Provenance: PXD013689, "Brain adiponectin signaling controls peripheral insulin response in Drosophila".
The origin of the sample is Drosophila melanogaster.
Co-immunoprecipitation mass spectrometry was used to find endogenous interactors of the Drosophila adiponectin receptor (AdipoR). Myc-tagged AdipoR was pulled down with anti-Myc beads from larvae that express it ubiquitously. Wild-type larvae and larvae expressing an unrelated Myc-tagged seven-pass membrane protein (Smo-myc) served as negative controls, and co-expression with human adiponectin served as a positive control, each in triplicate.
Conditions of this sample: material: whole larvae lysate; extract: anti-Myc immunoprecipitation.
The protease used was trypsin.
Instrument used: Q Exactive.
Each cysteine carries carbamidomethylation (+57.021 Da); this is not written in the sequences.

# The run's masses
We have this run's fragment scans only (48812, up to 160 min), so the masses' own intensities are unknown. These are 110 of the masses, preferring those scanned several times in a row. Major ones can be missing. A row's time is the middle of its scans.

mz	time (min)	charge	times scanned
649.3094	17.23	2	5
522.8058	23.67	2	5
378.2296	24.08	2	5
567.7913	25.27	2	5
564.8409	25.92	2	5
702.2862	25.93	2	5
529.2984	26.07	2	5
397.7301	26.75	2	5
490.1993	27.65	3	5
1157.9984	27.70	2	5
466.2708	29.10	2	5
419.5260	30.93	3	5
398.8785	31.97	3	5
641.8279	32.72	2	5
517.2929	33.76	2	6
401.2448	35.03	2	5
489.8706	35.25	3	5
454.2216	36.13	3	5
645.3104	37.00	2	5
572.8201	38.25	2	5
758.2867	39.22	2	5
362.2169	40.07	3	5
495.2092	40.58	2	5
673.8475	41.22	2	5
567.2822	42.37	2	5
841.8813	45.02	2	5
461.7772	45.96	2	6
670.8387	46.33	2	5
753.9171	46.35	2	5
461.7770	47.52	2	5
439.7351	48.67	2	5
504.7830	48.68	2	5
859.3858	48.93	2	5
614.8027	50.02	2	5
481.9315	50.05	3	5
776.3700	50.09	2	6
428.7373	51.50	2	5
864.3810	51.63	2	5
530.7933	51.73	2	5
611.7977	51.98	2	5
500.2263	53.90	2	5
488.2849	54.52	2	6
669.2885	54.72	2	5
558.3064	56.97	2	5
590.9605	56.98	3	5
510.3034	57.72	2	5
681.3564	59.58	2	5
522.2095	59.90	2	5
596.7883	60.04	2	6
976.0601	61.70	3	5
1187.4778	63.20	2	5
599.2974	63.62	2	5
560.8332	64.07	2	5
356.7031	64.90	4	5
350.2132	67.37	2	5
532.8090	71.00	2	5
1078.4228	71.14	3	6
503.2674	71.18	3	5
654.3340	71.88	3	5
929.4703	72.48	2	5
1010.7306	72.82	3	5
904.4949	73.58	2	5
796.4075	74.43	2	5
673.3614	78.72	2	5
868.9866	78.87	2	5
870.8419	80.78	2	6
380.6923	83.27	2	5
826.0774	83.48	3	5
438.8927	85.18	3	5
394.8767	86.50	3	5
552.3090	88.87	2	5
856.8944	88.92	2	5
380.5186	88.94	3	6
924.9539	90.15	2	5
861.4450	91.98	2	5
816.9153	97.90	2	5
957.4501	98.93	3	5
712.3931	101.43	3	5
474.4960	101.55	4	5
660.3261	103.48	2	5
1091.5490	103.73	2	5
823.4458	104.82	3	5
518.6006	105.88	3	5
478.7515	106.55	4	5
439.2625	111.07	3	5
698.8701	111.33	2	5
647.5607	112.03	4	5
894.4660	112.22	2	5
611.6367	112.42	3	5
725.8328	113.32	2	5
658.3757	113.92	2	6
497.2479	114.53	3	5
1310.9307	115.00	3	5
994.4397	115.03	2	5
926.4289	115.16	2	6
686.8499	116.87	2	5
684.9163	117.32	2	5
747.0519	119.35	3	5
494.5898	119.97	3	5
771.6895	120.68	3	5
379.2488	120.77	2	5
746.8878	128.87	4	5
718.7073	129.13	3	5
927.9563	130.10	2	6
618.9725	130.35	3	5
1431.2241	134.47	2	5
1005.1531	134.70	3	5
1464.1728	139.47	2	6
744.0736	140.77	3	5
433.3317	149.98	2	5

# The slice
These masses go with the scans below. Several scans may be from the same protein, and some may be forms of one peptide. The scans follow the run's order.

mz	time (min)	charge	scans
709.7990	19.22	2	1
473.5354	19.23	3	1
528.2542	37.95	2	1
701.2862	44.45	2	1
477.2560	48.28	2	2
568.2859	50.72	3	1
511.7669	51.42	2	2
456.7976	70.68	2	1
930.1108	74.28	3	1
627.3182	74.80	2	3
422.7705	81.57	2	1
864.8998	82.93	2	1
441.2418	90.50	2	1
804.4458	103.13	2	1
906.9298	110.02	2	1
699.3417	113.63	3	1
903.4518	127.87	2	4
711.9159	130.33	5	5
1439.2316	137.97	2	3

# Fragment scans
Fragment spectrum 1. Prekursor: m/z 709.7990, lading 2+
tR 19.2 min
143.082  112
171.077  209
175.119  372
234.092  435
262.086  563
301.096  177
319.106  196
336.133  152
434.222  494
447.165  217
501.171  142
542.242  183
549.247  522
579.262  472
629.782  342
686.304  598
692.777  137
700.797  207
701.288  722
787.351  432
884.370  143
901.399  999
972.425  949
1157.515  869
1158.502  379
Candidates, best first:
1. CTGQANTHDCVR, 0.99
Protein: Gram-negative bacteria-binding protein 3 (GNBP3, Q9NHA8)
Fragment assignments: {"175.12": "y1", "434.22": "y3", "549.25": "y4", "686.30": "y5", "787.35": "y6", "901.40": "y7", "972.43": "y8", "1157.52": "y10", "579.26": "y10++", "629.78": "y11++", "262.09": "b2", "319.11": "b3", "447.17": "b4", "884.37": "y7-NH3", "542.24": "y9-NH3++", "301.10": "b3-H2O", "501.17": "b5-NH3", "234.09": "a2", "700.80": "precursor-H2O++", "701.29": "precursor-NH3++"}

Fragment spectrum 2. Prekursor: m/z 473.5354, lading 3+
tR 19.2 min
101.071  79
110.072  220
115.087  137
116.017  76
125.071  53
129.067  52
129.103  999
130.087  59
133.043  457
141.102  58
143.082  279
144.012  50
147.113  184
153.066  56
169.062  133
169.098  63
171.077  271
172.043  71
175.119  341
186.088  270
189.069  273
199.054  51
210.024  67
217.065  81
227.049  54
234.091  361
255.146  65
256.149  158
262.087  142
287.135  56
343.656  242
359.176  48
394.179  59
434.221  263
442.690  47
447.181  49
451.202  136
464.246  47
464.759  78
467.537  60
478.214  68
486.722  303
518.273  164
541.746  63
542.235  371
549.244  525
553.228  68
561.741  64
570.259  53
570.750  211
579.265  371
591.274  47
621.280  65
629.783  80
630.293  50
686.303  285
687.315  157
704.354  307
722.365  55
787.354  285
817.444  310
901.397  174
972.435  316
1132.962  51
The same neutral mass as scan 1, at another charge and at about the same time. Recurring here: that scan's y3, y4, y5, y6, y7, y8, y10++ and y11++.
Candidates, best first:
1. CTGQANTHDCVR, 0.99
Protein: Gram-negative bacteria-binding protein 3 (GNBP3, Q9NHA8)
Fragment assignments: {"175.12": "y1", "434.22": "y3", "549.24": "y4", "686.30": "y5", "343.66": "y5++", "787.35": "y6", "394.18": "y6++", "901.40": "y7", "451.20": "y7++", "972.44": "y8", "486.72": "y8++", "579.27": "y10++", "629.78": "y11++", "262.09": "b2", "442.69": "y7-NH3++", "478.21": "y8-NH3++", "541.75": "y9-H2O++", "542.24": "y9-NH3++", "570.26": "y10-H2O++", "570.75": "y10-NH3++", "621.28": "y11-NH3++", "133.04": "a1", "234.09": "a2", "467.54": "precursor-H2O+++", "186.09": "internal GQ", "287.14": "internal TGQ", "101.07": "imm Q", "110.07": "imm H"}

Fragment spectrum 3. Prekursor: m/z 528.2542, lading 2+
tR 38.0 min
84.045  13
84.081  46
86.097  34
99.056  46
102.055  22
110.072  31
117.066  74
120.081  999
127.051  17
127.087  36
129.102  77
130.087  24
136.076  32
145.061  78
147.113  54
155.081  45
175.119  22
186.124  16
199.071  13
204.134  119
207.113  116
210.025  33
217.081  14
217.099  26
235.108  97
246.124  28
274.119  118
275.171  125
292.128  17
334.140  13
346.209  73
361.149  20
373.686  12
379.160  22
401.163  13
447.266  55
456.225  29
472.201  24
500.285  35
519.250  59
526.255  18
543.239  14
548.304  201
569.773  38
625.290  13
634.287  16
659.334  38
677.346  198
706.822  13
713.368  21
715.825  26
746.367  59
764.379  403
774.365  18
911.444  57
Candidates, best first:
1. GSFSETTAAGK, 0.99
Protein: Gram-negative bacteria-binding protein 3 (GNBP3, Q9NHA8)
Fragment assignments: {"147.11": "y1", "204.13": "y2", "275.17": "y3", "346.21": "y4", "548.30": "y6", "677.35": "y7", "764.38": "y8", "911.44": "y9", "456.23": "y9++", "145.06": "b2", "292.13": "b3", "379.16": "b4", "129.10": "y1-H2O", "130.09": "y1-NH3", "186.12": "y2-H2O", "659.33": "y7-H2O", "746.37": "y8-H2O", "373.69": "y8-H2O++", "127.05": "b2-H2O", "274.12": "b3-H2O", "361.15": "b4-H2O", "117.07": "a2", "519.25": "precursor-H2O++", "199.07": "internal SE-H2O", "207.11": "internal SF-CO", "217.08": "internal SE", "217.10": "internal SF-H2O", "235.11": "internal SF", "84.05": "imm E-H2O", "84.08": "imm K-NH3", "102.06": "imm E", "120.08": "imm F"}

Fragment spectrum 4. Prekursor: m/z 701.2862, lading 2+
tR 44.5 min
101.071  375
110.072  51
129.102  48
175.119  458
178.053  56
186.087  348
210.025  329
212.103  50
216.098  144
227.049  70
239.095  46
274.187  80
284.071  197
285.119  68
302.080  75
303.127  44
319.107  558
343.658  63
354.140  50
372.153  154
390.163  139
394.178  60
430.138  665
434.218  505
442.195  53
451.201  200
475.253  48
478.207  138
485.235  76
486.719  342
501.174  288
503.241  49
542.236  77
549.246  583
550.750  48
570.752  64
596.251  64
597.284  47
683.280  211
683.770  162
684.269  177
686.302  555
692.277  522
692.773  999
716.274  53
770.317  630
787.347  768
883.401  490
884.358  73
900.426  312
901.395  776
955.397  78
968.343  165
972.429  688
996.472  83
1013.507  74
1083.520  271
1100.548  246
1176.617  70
Relative to scan 1, this peptide measures about 17.03 Da lighter. The peaks in common include scan 1's b3, y1, y3, y4, y5, y6, y7 and y8. Shifted by that mass, divided by the ion's charge: that scan's b4 to 430.14, y10++ to 570.75.
Candidates, best first:
1. CTGQ[Ammonia-loss]ANTHDCVR, 0.55
Protein: Gram-negative bacteria-binding protein 3 (GNBP3, Q9NHA8), if the peptide is right
Fragment assignments: {"175.12": "y1", "274.19": "y2", "434.22": "y3", "549.25": "y4", "686.30": "y5", "787.35": "y6", "394.18": "y6++", "901.40": "y7", "451.20": "y7++", "972.43": "y8", "486.72": "y8++", "542.24": "y9++", "570.75": "y10++", "319.11": "b3", "430.14": "b4", "501.17": "b5", "716.27": "b7", "968.34": "b9", "770.32": "y6-NH3", "884.36": "y7-NH3", "442.20": "y7-H2O++", "955.40": "y8-NH3", "478.21": "y8-NH3++", "692.28": "precursor-H2O++", "692.77": "precursor-NH3++", "186.09": "internal AN", "216.10": "internal NT", "354.14": "internal THD", "110.07": "imm H"}

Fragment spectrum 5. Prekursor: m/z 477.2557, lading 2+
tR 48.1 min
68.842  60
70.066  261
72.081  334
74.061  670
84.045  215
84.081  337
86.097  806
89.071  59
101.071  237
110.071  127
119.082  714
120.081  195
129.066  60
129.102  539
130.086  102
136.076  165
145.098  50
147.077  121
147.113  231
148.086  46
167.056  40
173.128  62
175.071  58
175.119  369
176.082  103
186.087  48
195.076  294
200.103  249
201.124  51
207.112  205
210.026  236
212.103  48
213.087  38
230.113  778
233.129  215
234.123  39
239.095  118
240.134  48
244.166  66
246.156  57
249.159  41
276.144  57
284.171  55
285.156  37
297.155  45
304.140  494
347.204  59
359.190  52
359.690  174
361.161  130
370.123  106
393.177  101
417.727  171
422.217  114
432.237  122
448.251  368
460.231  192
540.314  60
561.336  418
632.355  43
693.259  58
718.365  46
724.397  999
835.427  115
Candidates, best first:
1. TQYLTTAR, 0.99
Protein: ATP-binding cassette sub-family D member 1 (Abcd1, Q7JUN3)
Fragment assignments: {"175.12": "y1", "246.16": "y2", "347.20": "y3", "448.25": "y4", "561.34": "y5", "724.40": "y6", "230.11": "b2", "393.18": "b3", "835.43": "y7-NH3", "417.73": "y7-H2O++", "212.10": "b2-H2O", "213.09": "b2-NH3", "74.06": "a1", "84.05": "imm Q-NH3", "86.10": "imm L/I", "101.07": "imm Q", "136.08": "imm Y"}

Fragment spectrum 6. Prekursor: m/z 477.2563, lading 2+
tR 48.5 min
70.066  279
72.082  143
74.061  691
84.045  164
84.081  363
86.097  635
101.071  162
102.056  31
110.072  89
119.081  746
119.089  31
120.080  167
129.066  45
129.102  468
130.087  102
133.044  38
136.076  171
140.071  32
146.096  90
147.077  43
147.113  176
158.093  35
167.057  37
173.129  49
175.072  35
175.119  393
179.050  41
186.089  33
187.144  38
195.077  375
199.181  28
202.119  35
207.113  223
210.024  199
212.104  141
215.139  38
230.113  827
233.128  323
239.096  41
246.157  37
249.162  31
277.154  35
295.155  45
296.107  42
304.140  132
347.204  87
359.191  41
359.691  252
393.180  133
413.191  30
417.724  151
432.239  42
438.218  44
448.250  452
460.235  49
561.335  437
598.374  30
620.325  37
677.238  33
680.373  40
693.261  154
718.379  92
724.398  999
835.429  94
Same precursor as scan 5 and at about the same time. The peaks in common include that scan's b2, b3, y1, y2, y3, y4, y5 and y6.
Candidates, best first:
1. TQYLTTAR, 0.99
Protein: ATP-binding cassette sub-family D member 1 (Abcd1, Q7JUN3)
Fragment assignments: {"175.12": "y1", "246.16": "y2", "347.20": "y3", "448.25": "y4", "561.34": "y5", "724.40": "y6", "230.11": "b2", "393.18": "b3", "158.09": "y1-NH3", "835.43": "y7-NH3", "417.72": "y7-H2O++", "212.10": "b2-H2O", "74.06": "a1", "202.12": "a2", "187.14": "internal LT-CO", "215.14": "internal LT", "249.16": "internal YL-CO", "277.15": "internal YL", "84.05": "imm Q-NH3", "86.10": "imm L/I", "101.07": "imm Q", "136.08": "imm Y"}

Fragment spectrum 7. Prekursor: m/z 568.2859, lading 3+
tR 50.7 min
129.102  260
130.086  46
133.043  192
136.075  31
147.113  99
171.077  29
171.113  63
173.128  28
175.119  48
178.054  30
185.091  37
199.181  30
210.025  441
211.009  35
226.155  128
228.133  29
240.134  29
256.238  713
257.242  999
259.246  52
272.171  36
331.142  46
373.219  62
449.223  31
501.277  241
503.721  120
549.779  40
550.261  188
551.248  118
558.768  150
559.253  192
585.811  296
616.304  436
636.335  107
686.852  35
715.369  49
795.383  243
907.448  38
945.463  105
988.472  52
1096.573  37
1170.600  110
Candidates, best first:
1. LGCTTPKTEVN[Deamidated]GAPTR, 0.99
Protein: Gram-negative bacteria-binding protein 3 (GNBP3, Q9NHA8)
Fragment assignments: {"175.12": "y1", "373.22": "y3", "501.28": "y5", "616.30": "y6", "715.37": "y7", "945.46": "y9", "1170.60": "y11", "585.81": "y11++", "636.34": "y12++", "686.85": "y13++", "795.38": "y15++", "171.11": "b2", "331.14": "b3", "988.47": "b9", "133.04": "imm C(cam)"}

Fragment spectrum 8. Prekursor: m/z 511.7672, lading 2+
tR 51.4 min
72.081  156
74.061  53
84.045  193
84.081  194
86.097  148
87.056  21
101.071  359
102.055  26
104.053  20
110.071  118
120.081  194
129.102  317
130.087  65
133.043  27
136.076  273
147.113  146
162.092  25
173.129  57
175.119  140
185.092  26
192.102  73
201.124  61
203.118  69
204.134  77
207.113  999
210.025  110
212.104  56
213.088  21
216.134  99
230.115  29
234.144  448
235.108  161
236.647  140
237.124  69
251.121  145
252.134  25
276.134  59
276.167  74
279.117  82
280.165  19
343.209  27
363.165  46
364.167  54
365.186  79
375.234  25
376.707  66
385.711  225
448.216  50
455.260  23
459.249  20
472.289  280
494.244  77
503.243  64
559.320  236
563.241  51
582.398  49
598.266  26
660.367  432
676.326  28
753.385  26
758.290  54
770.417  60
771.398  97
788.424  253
Candidates, best first:
1. SFQTSPVTR, 0.99
Protein: ATPase protein 9 (ATPsynC, Q6NN09)
Fragment assignments: {"175.12": "y1", "276.17": "y2", "375.23": "y3", "472.29": "y4", "236.65": "y4++", "559.32": "y5", "280.17": "y5++", "660.37": "y6", "788.42": "y7", "235.11": "b2", "363.17": "b3", "455.26": "y4-NH3", "770.42": "y7-H2O", "771.40": "y7-NH3", "385.71": "y7-H2O++", "459.25": "y8-H2O++", "207.11": "a2", "173.13": "internal VT-CO", "185.09": "internal SP", "201.12": "internal VT", "212.10": "internal QT-H2O", "230.12": "internal QT", "276.13": "internal FQ", "72.08": "imm V", "74.06": "imm T", "84.05": "imm Q-NH3", "101.07": "imm Q", "120.08": "imm F"}

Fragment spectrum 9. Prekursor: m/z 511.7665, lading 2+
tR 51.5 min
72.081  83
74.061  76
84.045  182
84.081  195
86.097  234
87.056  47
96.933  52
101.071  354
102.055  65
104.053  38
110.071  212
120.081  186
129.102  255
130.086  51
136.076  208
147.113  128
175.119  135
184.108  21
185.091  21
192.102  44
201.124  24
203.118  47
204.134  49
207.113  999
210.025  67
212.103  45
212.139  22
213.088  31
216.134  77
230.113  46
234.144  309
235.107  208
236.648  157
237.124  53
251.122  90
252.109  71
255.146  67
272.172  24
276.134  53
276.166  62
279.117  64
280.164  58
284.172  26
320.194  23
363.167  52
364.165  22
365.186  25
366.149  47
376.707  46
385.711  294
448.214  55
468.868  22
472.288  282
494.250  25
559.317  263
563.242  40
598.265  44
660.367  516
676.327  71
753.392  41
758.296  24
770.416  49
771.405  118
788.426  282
The same precursor as scan 8 and at about the same time. The peaks in common include that scan's y1, y2, y4, y4++, y5, y5++, y6 and y7.
Candidates, best first:
1. SFQTSPVTR, 0.99
Protein: ATPase protein 9 (ATPsynC, Q6NN09)
Fragment assignments: {"175.12": "y1", "276.17": "y2", "472.29": "y4", "236.65": "y4++", "559.32": "y5", "280.16": "y5++", "660.37": "y6", "788.43": "y7", "235.11": "b2", "363.17": "b3", "770.42": "y7-H2O", "771.41": "y7-NH3", "385.71": "y7-H2O++", "207.11": "a2", "185.09": "internal SP", "201.12": "internal VT", "212.10": "internal QT-H2O", "230.11": "internal QT", "276.13": "internal FQ", "72.08": "imm V", "74.06": "imm T", "84.05": "imm Q-NH3", "101.07": "imm Q", "120.08": "imm F"}

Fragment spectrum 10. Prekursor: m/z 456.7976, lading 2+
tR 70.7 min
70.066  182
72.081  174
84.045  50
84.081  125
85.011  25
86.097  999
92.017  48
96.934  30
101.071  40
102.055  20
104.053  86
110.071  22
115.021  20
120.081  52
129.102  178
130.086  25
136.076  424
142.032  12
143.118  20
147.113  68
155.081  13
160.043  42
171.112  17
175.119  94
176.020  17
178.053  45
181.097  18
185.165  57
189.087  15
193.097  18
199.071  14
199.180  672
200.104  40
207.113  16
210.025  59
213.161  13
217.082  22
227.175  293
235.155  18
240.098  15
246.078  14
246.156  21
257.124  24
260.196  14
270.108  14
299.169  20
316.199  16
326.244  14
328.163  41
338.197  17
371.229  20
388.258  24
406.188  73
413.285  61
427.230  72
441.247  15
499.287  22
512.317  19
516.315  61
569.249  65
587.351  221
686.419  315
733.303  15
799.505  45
Candidates, best first:
1. LLVAQQLK, 0.99
Protein: ATP-binding cassette sub-family D member 1 (Abcd1, Q7JUN3)
Fragment assignments: {"147.11": "y1", "260.20": "y2", "388.26": "y3", "516.32": "y4", "587.35": "y5", "686.42": "y6", "799.51": "y7", "227.18": "b2", "326.24": "b3", "129.10": "y1-H2O", "130.09": "y1-NH3", "371.23": "y3-NH3", "499.29": "y4-NH3", "199.18": "a2", "143.12": "internal VA-CO", "171.11": "internal VA", "185.17": "internal LV-CO", "200.10": "internal AQ", "213.16": "internal LV", "257.12": "internal QQ", "299.17": "internal VAQ", "328.16": "internal AQQ", "427.23": "internal VAQQ", "441.25": "internal AQQL", "72.08": "imm V", "84.05": "imm Q-NH3", "84.08": "imm K-NH3", "86.10": "imm L/I", "101.07": "imm Q"}

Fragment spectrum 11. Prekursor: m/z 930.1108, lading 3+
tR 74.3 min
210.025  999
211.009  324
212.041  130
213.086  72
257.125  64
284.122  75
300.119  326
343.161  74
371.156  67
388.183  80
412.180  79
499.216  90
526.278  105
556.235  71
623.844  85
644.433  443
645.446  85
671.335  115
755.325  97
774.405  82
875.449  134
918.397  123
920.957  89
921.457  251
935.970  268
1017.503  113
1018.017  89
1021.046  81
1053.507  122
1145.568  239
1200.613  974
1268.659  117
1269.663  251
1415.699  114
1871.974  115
Candidates, best first:
1. SPDAQGQAYPSAEASKPLDTPQTATEK, 0.90
Protein: Large ribosomal subunit protein mL43 (mRpL43, Q9W1L1)
Fragment assignments: {"774.41": "y7", "875.45": "y8", "1200.61": "y11", "935.97": "y18++", "1017.50": "y19++", "1145.57": "y22++", "300.12": "b3", "371.16": "b4", "499.22": "b5", "556.24": "b6", "755.33": "b8", "918.40": "b9", "343.16": "a4", "257.13": "internal AQG", "284.12": "internal PDA", "412.18": "internal PDAQ"}

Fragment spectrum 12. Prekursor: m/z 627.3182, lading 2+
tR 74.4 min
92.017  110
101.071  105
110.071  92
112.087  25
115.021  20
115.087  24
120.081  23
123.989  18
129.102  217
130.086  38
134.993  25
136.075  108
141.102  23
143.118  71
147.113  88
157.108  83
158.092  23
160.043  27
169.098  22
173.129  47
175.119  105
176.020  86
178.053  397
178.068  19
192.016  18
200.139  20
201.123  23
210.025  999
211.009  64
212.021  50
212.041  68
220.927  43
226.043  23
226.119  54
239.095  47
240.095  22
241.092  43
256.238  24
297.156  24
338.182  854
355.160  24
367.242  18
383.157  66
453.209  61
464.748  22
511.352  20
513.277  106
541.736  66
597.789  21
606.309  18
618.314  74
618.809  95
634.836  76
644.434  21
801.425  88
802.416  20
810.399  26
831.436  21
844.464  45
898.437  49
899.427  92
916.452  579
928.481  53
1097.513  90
Candidates, best first:
1. RPIYGVDDYR, 0.99
Protein: Gram-negative bacteria-binding protein 3 (GNBP3, Q9NHA8)
Fragment assignments: {"175.12": "y1", "338.18": "y2", "453.21": "y3", "367.24": "b3", "801.43": "b7", "916.45": "b8", "157.11": "y1-H2O", "158.09": "y1-NH3", "513.28": "b4-NH3", "898.44": "b8-H2O", "899.43": "b8-NH3", "618.31": "precursor-H2O++", "618.81": "precursor-NH3++", "112.09": "imm R-NH3", "136.08": "imm Y"}

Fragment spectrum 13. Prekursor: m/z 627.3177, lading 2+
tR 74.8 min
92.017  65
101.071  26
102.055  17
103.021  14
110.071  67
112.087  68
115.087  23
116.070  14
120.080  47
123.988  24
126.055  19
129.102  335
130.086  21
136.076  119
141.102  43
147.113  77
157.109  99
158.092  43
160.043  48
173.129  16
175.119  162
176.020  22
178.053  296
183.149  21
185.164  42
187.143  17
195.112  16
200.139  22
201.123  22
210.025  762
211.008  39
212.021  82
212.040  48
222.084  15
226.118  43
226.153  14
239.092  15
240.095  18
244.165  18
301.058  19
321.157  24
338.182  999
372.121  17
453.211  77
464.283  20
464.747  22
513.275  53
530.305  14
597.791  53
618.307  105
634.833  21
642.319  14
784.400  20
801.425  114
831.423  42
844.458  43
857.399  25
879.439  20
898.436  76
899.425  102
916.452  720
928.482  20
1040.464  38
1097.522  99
Same precursor as scan 12 and at about the same time. The peaks in common include that scan's b7, b8, y1, y2 and y3.
Candidates, best first:
1. RPIYGVDDYR, 0.99
Protein: Gram-negative bacteria-binding protein 3 (GNBP3, Q9NHA8)
Fragment assignments: {"175.12": "y1", "338.18": "y2", "453.21": "y3", "1097.52": "y9", "530.31": "b4", "801.43": "b7", "916.45": "b8", "157.11": "y1-H2O", "158.09": "y1-NH3", "321.16": "y2-NH3", "784.40": "b7-NH3", "898.44": "b8-H2O", "899.43": "b8-NH3", "618.31": "precursor-H2O++", "112.09": "imm R-NH3", "136.08": "imm Y"}

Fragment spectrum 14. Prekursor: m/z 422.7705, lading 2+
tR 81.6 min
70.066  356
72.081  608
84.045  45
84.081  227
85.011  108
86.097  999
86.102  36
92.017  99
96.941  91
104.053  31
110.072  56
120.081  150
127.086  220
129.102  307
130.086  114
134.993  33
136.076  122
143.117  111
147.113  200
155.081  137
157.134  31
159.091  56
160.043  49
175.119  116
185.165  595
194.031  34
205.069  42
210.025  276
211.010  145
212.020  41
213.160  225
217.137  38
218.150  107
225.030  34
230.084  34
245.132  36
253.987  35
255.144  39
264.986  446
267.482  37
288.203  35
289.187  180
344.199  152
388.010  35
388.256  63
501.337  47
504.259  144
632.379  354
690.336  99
Candidates, best first:
1. LVMLVAAK, 0.99
Protein: Chromodomain-helicase-DNA-binding protein Mi-2 homolog (Mi-2, O97159)
Fragment assignments: {"147.11": "y1", "218.15": "y2", "289.19": "y3", "388.26": "y4", "501.34": "y5", "632.38": "y6", "213.16": "b2", "344.20": "b3", "129.10": "y1-H2O", "130.09": "y1-NH3", "185.17": "a2", "217.14": "internal ML-CO", "245.13": "internal ML", "72.08": "imm V", "84.08": "imm K-NH3", "86.10": "imm L/I", "104.05": "imm M"}

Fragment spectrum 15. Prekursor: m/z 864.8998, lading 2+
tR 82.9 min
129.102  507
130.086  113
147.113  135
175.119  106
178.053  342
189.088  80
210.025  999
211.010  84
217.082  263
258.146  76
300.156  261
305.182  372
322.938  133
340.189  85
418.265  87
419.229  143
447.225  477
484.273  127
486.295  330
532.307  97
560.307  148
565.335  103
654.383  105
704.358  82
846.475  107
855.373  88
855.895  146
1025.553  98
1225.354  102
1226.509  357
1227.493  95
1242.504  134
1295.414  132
Candidates, best first: not identified

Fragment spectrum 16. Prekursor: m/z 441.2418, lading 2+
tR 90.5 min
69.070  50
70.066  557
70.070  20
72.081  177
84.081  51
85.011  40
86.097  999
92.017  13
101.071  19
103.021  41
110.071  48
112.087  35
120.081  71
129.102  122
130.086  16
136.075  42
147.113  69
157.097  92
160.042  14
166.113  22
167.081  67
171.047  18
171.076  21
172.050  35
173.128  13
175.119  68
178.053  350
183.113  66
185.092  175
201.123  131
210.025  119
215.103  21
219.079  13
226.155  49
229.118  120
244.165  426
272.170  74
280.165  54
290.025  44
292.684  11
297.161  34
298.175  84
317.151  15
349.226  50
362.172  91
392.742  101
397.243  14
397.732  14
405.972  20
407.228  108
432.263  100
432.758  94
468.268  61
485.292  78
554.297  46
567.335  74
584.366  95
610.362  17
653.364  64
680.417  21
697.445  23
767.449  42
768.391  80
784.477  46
Candidates, best first:
1. IDVFYPK, 0.99
Protein: Gram-negative bacteria-binding protein 3 (GNBP3, Q9NHA8)
Fragment assignments: {"147.11": "y1", "244.17": "y2", "407.23": "y3", "554.30": "y4", "653.36": "y5", "768.39": "y6", "229.12": "b2", "129.10": "y1-H2O", "130.09": "y1-NH3", "226.16": "y2-H2O", "201.12": "a2", "215.10": "internal DV", "362.17": "internal DVF", "70.07": "imm P", "72.08": "imm V", "84.08": "imm K-NH3", "86.10": "imm L/I", "120.08": "imm F", "136.08": "imm Y"}

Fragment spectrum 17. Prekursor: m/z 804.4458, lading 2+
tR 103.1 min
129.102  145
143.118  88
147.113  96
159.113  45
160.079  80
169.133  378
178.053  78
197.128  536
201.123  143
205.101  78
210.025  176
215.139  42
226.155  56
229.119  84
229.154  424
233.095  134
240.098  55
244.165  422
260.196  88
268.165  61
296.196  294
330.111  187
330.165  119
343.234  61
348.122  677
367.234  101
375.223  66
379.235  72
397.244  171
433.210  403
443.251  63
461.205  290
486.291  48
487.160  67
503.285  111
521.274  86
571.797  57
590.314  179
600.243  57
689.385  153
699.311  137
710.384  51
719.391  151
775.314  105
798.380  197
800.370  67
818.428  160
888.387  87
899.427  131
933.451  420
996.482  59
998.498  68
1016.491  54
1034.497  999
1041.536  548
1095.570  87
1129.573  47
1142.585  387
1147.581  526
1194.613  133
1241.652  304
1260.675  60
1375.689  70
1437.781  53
Candidates, best first:
1. AVPVVTPNCDIVVPK, 0.99
Protein: ATP-binding cassette sub-family D member 1 (Abcd1, Q7JUN3)
Fragment assignments: {"147.11": "y1", "244.17": "y2", "343.23": "y3", "1041.54": "y9", "521.27": "y9++", "1142.59": "y10", "571.80": "y10++", "1241.65": "y11", "1437.78": "y13", "719.39": "y13++", "268.17": "b3", "367.23": "b4", "129.10": "y1-H2O", "226.16": "y2-H2O", "710.38": "y13-H2O++", "143.12": "a2", "296.20": "internal VPV", "397.24": "internal PVVT", "487.16": "internal PNCD", "600.24": "internal PNCDI", "699.31": "internal PNCDIV"}

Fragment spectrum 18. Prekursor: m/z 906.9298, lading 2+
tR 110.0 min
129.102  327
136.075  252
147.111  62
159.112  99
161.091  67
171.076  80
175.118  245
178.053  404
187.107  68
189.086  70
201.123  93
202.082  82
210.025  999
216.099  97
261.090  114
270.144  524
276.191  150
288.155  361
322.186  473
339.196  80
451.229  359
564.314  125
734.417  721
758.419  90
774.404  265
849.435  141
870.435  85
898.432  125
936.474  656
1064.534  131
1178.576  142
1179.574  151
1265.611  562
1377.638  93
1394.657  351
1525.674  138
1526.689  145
Candidates, best first:
1. TSVMESNQSN[Deamidated]GIIEFR, 0.99
Protein: ATP-binding cassette sub-family D member 1 (Abcd1, Q7JUN3)
Fragment assignments: {"175.12": "y1", "322.19": "y2", "451.23": "y3", "564.31": "y4", "734.42": "y6", "936.47": "y8", "1064.53": "y9", "1178.58": "y10", "1265.61": "y11", "1394.66": "y12", "189.09": "b2", "288.16": "b3", "171.08": "b2-H2O", "270.14": "b3-H2O", "161.09": "a2", "159.11": "internal SV-CO", "187.11": "internal SV", "202.08": "internal SN", "216.10": "internal QS", "261.09": "internal ME", "1179.57": "y10 isotope"}

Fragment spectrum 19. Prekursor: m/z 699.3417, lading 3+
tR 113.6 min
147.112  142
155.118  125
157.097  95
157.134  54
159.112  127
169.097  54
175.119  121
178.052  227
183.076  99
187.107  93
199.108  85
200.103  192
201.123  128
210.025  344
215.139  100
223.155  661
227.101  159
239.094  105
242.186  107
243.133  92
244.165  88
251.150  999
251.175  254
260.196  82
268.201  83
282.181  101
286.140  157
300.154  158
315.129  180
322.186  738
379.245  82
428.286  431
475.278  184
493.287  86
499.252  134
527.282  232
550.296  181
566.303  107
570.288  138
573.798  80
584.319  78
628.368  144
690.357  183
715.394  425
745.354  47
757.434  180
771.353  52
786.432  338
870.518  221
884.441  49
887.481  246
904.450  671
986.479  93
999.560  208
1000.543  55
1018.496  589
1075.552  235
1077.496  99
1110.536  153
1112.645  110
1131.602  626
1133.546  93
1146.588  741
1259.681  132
Candidates, best first:
1. AQDLAAQYTDMTASAEPAIK isolated at M+1, 0.90
Protein: Laminin subunit alpha (LanA, Q00174)
Fragment assignments: {"147.11": "y1", "260.20": "y2", "428.29": "y4", "628.37": "y6", "715.39": "y7", "786.43": "y8", "887.48": "y9", "1133.55": "y11", "200.10": "b2", "315.13": "b3", "499.25": "b5", "570.29": "b6", "1077.50": "b10", "242.19": "y2-H2O", "183.08": "b2-NH3", "282.18": "internal PAI", "300.15": "internal DLA"}

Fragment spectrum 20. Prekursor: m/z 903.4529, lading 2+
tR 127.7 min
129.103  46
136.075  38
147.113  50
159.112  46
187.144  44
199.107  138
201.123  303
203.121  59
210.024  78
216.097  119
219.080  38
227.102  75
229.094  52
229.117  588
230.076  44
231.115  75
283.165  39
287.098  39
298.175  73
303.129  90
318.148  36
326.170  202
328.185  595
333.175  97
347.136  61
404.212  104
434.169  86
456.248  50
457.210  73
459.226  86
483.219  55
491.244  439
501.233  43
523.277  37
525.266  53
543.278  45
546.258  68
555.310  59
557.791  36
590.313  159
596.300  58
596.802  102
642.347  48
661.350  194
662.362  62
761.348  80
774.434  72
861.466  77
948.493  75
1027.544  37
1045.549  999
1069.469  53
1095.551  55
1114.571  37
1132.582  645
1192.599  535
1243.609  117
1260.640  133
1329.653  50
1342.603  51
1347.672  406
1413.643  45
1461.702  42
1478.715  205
Candidates, best first:
1. TLNDGLPPMVTAQFSSK, 0.35
Protein: Gram-negative bacteria-binding protein 3 (GNBP3, Q9NHA8), if the peptide is right
Fragment assignments: {"147.11": "y1", "596.30": "y5", "1095.55": "y10", "1192.60": "y11", "596.80": "y11++", "501.23": "b5", "129.10": "y1-H2O", "491.24": "y9-NH3++", "483.22": "b5-H2O", "187.14": "a2"}

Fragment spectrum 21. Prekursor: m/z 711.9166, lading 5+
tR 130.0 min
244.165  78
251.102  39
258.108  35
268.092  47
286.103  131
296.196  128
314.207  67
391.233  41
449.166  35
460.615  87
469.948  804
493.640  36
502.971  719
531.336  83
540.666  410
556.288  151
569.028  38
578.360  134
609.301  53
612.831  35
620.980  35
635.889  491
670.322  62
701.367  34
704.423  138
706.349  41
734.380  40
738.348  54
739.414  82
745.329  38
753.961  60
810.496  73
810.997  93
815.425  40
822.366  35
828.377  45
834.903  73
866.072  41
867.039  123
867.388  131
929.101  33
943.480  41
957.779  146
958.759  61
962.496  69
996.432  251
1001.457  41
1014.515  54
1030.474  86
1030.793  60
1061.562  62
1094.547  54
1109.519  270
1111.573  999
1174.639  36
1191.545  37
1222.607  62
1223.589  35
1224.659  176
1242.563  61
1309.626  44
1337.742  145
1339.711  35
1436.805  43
Candidates, best first:
1. DSTYSMSSTLTLTKDEYERHNSYTCEATHK, 0.60
Fragment assignments: {"745.33": "y6", "1191.55": "y19++", "828.38": "y20+++", "866.07": "y21+++", "957.78": "y24+++", "1001.46": "y25+++", "1030.47": "y26+++", "286.10": "b3-H2O", "449.17": "b4-H2O"}

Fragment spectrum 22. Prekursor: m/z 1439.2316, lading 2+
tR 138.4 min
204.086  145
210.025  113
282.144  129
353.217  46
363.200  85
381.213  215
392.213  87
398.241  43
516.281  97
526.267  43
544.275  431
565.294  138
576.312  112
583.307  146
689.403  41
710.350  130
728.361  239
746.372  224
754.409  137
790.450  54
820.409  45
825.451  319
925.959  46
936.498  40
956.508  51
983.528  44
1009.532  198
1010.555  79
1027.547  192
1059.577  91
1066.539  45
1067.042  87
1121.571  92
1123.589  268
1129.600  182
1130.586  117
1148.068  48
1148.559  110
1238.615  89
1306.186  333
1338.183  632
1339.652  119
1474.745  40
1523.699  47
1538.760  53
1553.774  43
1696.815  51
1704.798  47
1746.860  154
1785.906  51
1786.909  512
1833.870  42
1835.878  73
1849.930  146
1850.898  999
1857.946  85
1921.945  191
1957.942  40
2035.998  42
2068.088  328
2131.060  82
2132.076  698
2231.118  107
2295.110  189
Candidates, best first: no confident match

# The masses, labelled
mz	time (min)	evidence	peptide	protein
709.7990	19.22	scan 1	CTGQANTHDCVR	GNBP3
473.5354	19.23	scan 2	CTGQANTHDCVR	GNBP3
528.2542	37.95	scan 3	GSFSETTAAGK	GNBP3
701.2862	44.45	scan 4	CTGQ[Ammonia-loss]ANTHDCVR (uncertain)	GNBP3, if the peptide is right
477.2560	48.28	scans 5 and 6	TQYLTTAR	Abcd1
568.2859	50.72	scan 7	LGCTTPKTEVN[Deamidated]GAPTR	GNBP3
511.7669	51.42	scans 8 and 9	SFQTSPVTR	ATPsynC
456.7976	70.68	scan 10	LLVAQQLK	Abcd1
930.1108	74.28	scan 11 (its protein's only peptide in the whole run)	SPDAQGQAYPSAEASKPLDTPQTATEK	mRpL43 (rests on one peptide)
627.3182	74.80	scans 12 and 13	RPIYGVDDYR	GNBP3
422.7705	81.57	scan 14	LVMLVAAK	Mi-2
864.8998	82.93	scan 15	no label	-
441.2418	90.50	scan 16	IDVFYPK	GNBP3
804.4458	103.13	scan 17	AVPVVTPNCDIVVPK	Abcd1
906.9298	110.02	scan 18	TSVMESNQSN[Deamidated]GIIEFR	Abcd1
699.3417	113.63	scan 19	AQDLAAQYTDMTASAEPAIK isolated at M+1	LanA
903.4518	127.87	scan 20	TLNDGLPPMVTAQFSSK (only a guess)	GNBP3, if the peptide is right
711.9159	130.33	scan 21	DSTYSMSSTLTLTKDEYERHNSYTCEATHK (uncertain)	-
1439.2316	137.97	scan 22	no label	-

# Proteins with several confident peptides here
- Scans 1, 2, 3, 7, 12, 13 and 16: 5 peptides of Gram-negative bacteria-binding protein 3 (GNBP3, Q9NHA8). These scans cover residues 33-39, 155-170, 248-259, 310-319 and 400-410 of its 490 residues. Scans 4 and 20 may belong here too.
- Scans 5, 6, 10, 17 and 18: 4 peptides of ATP-binding cassette sub-family D member 1 (Abcd1, Q7JUN3). These scans cover residues 86-93, 414-421, 469-484 and 509-523 of its 730 residues.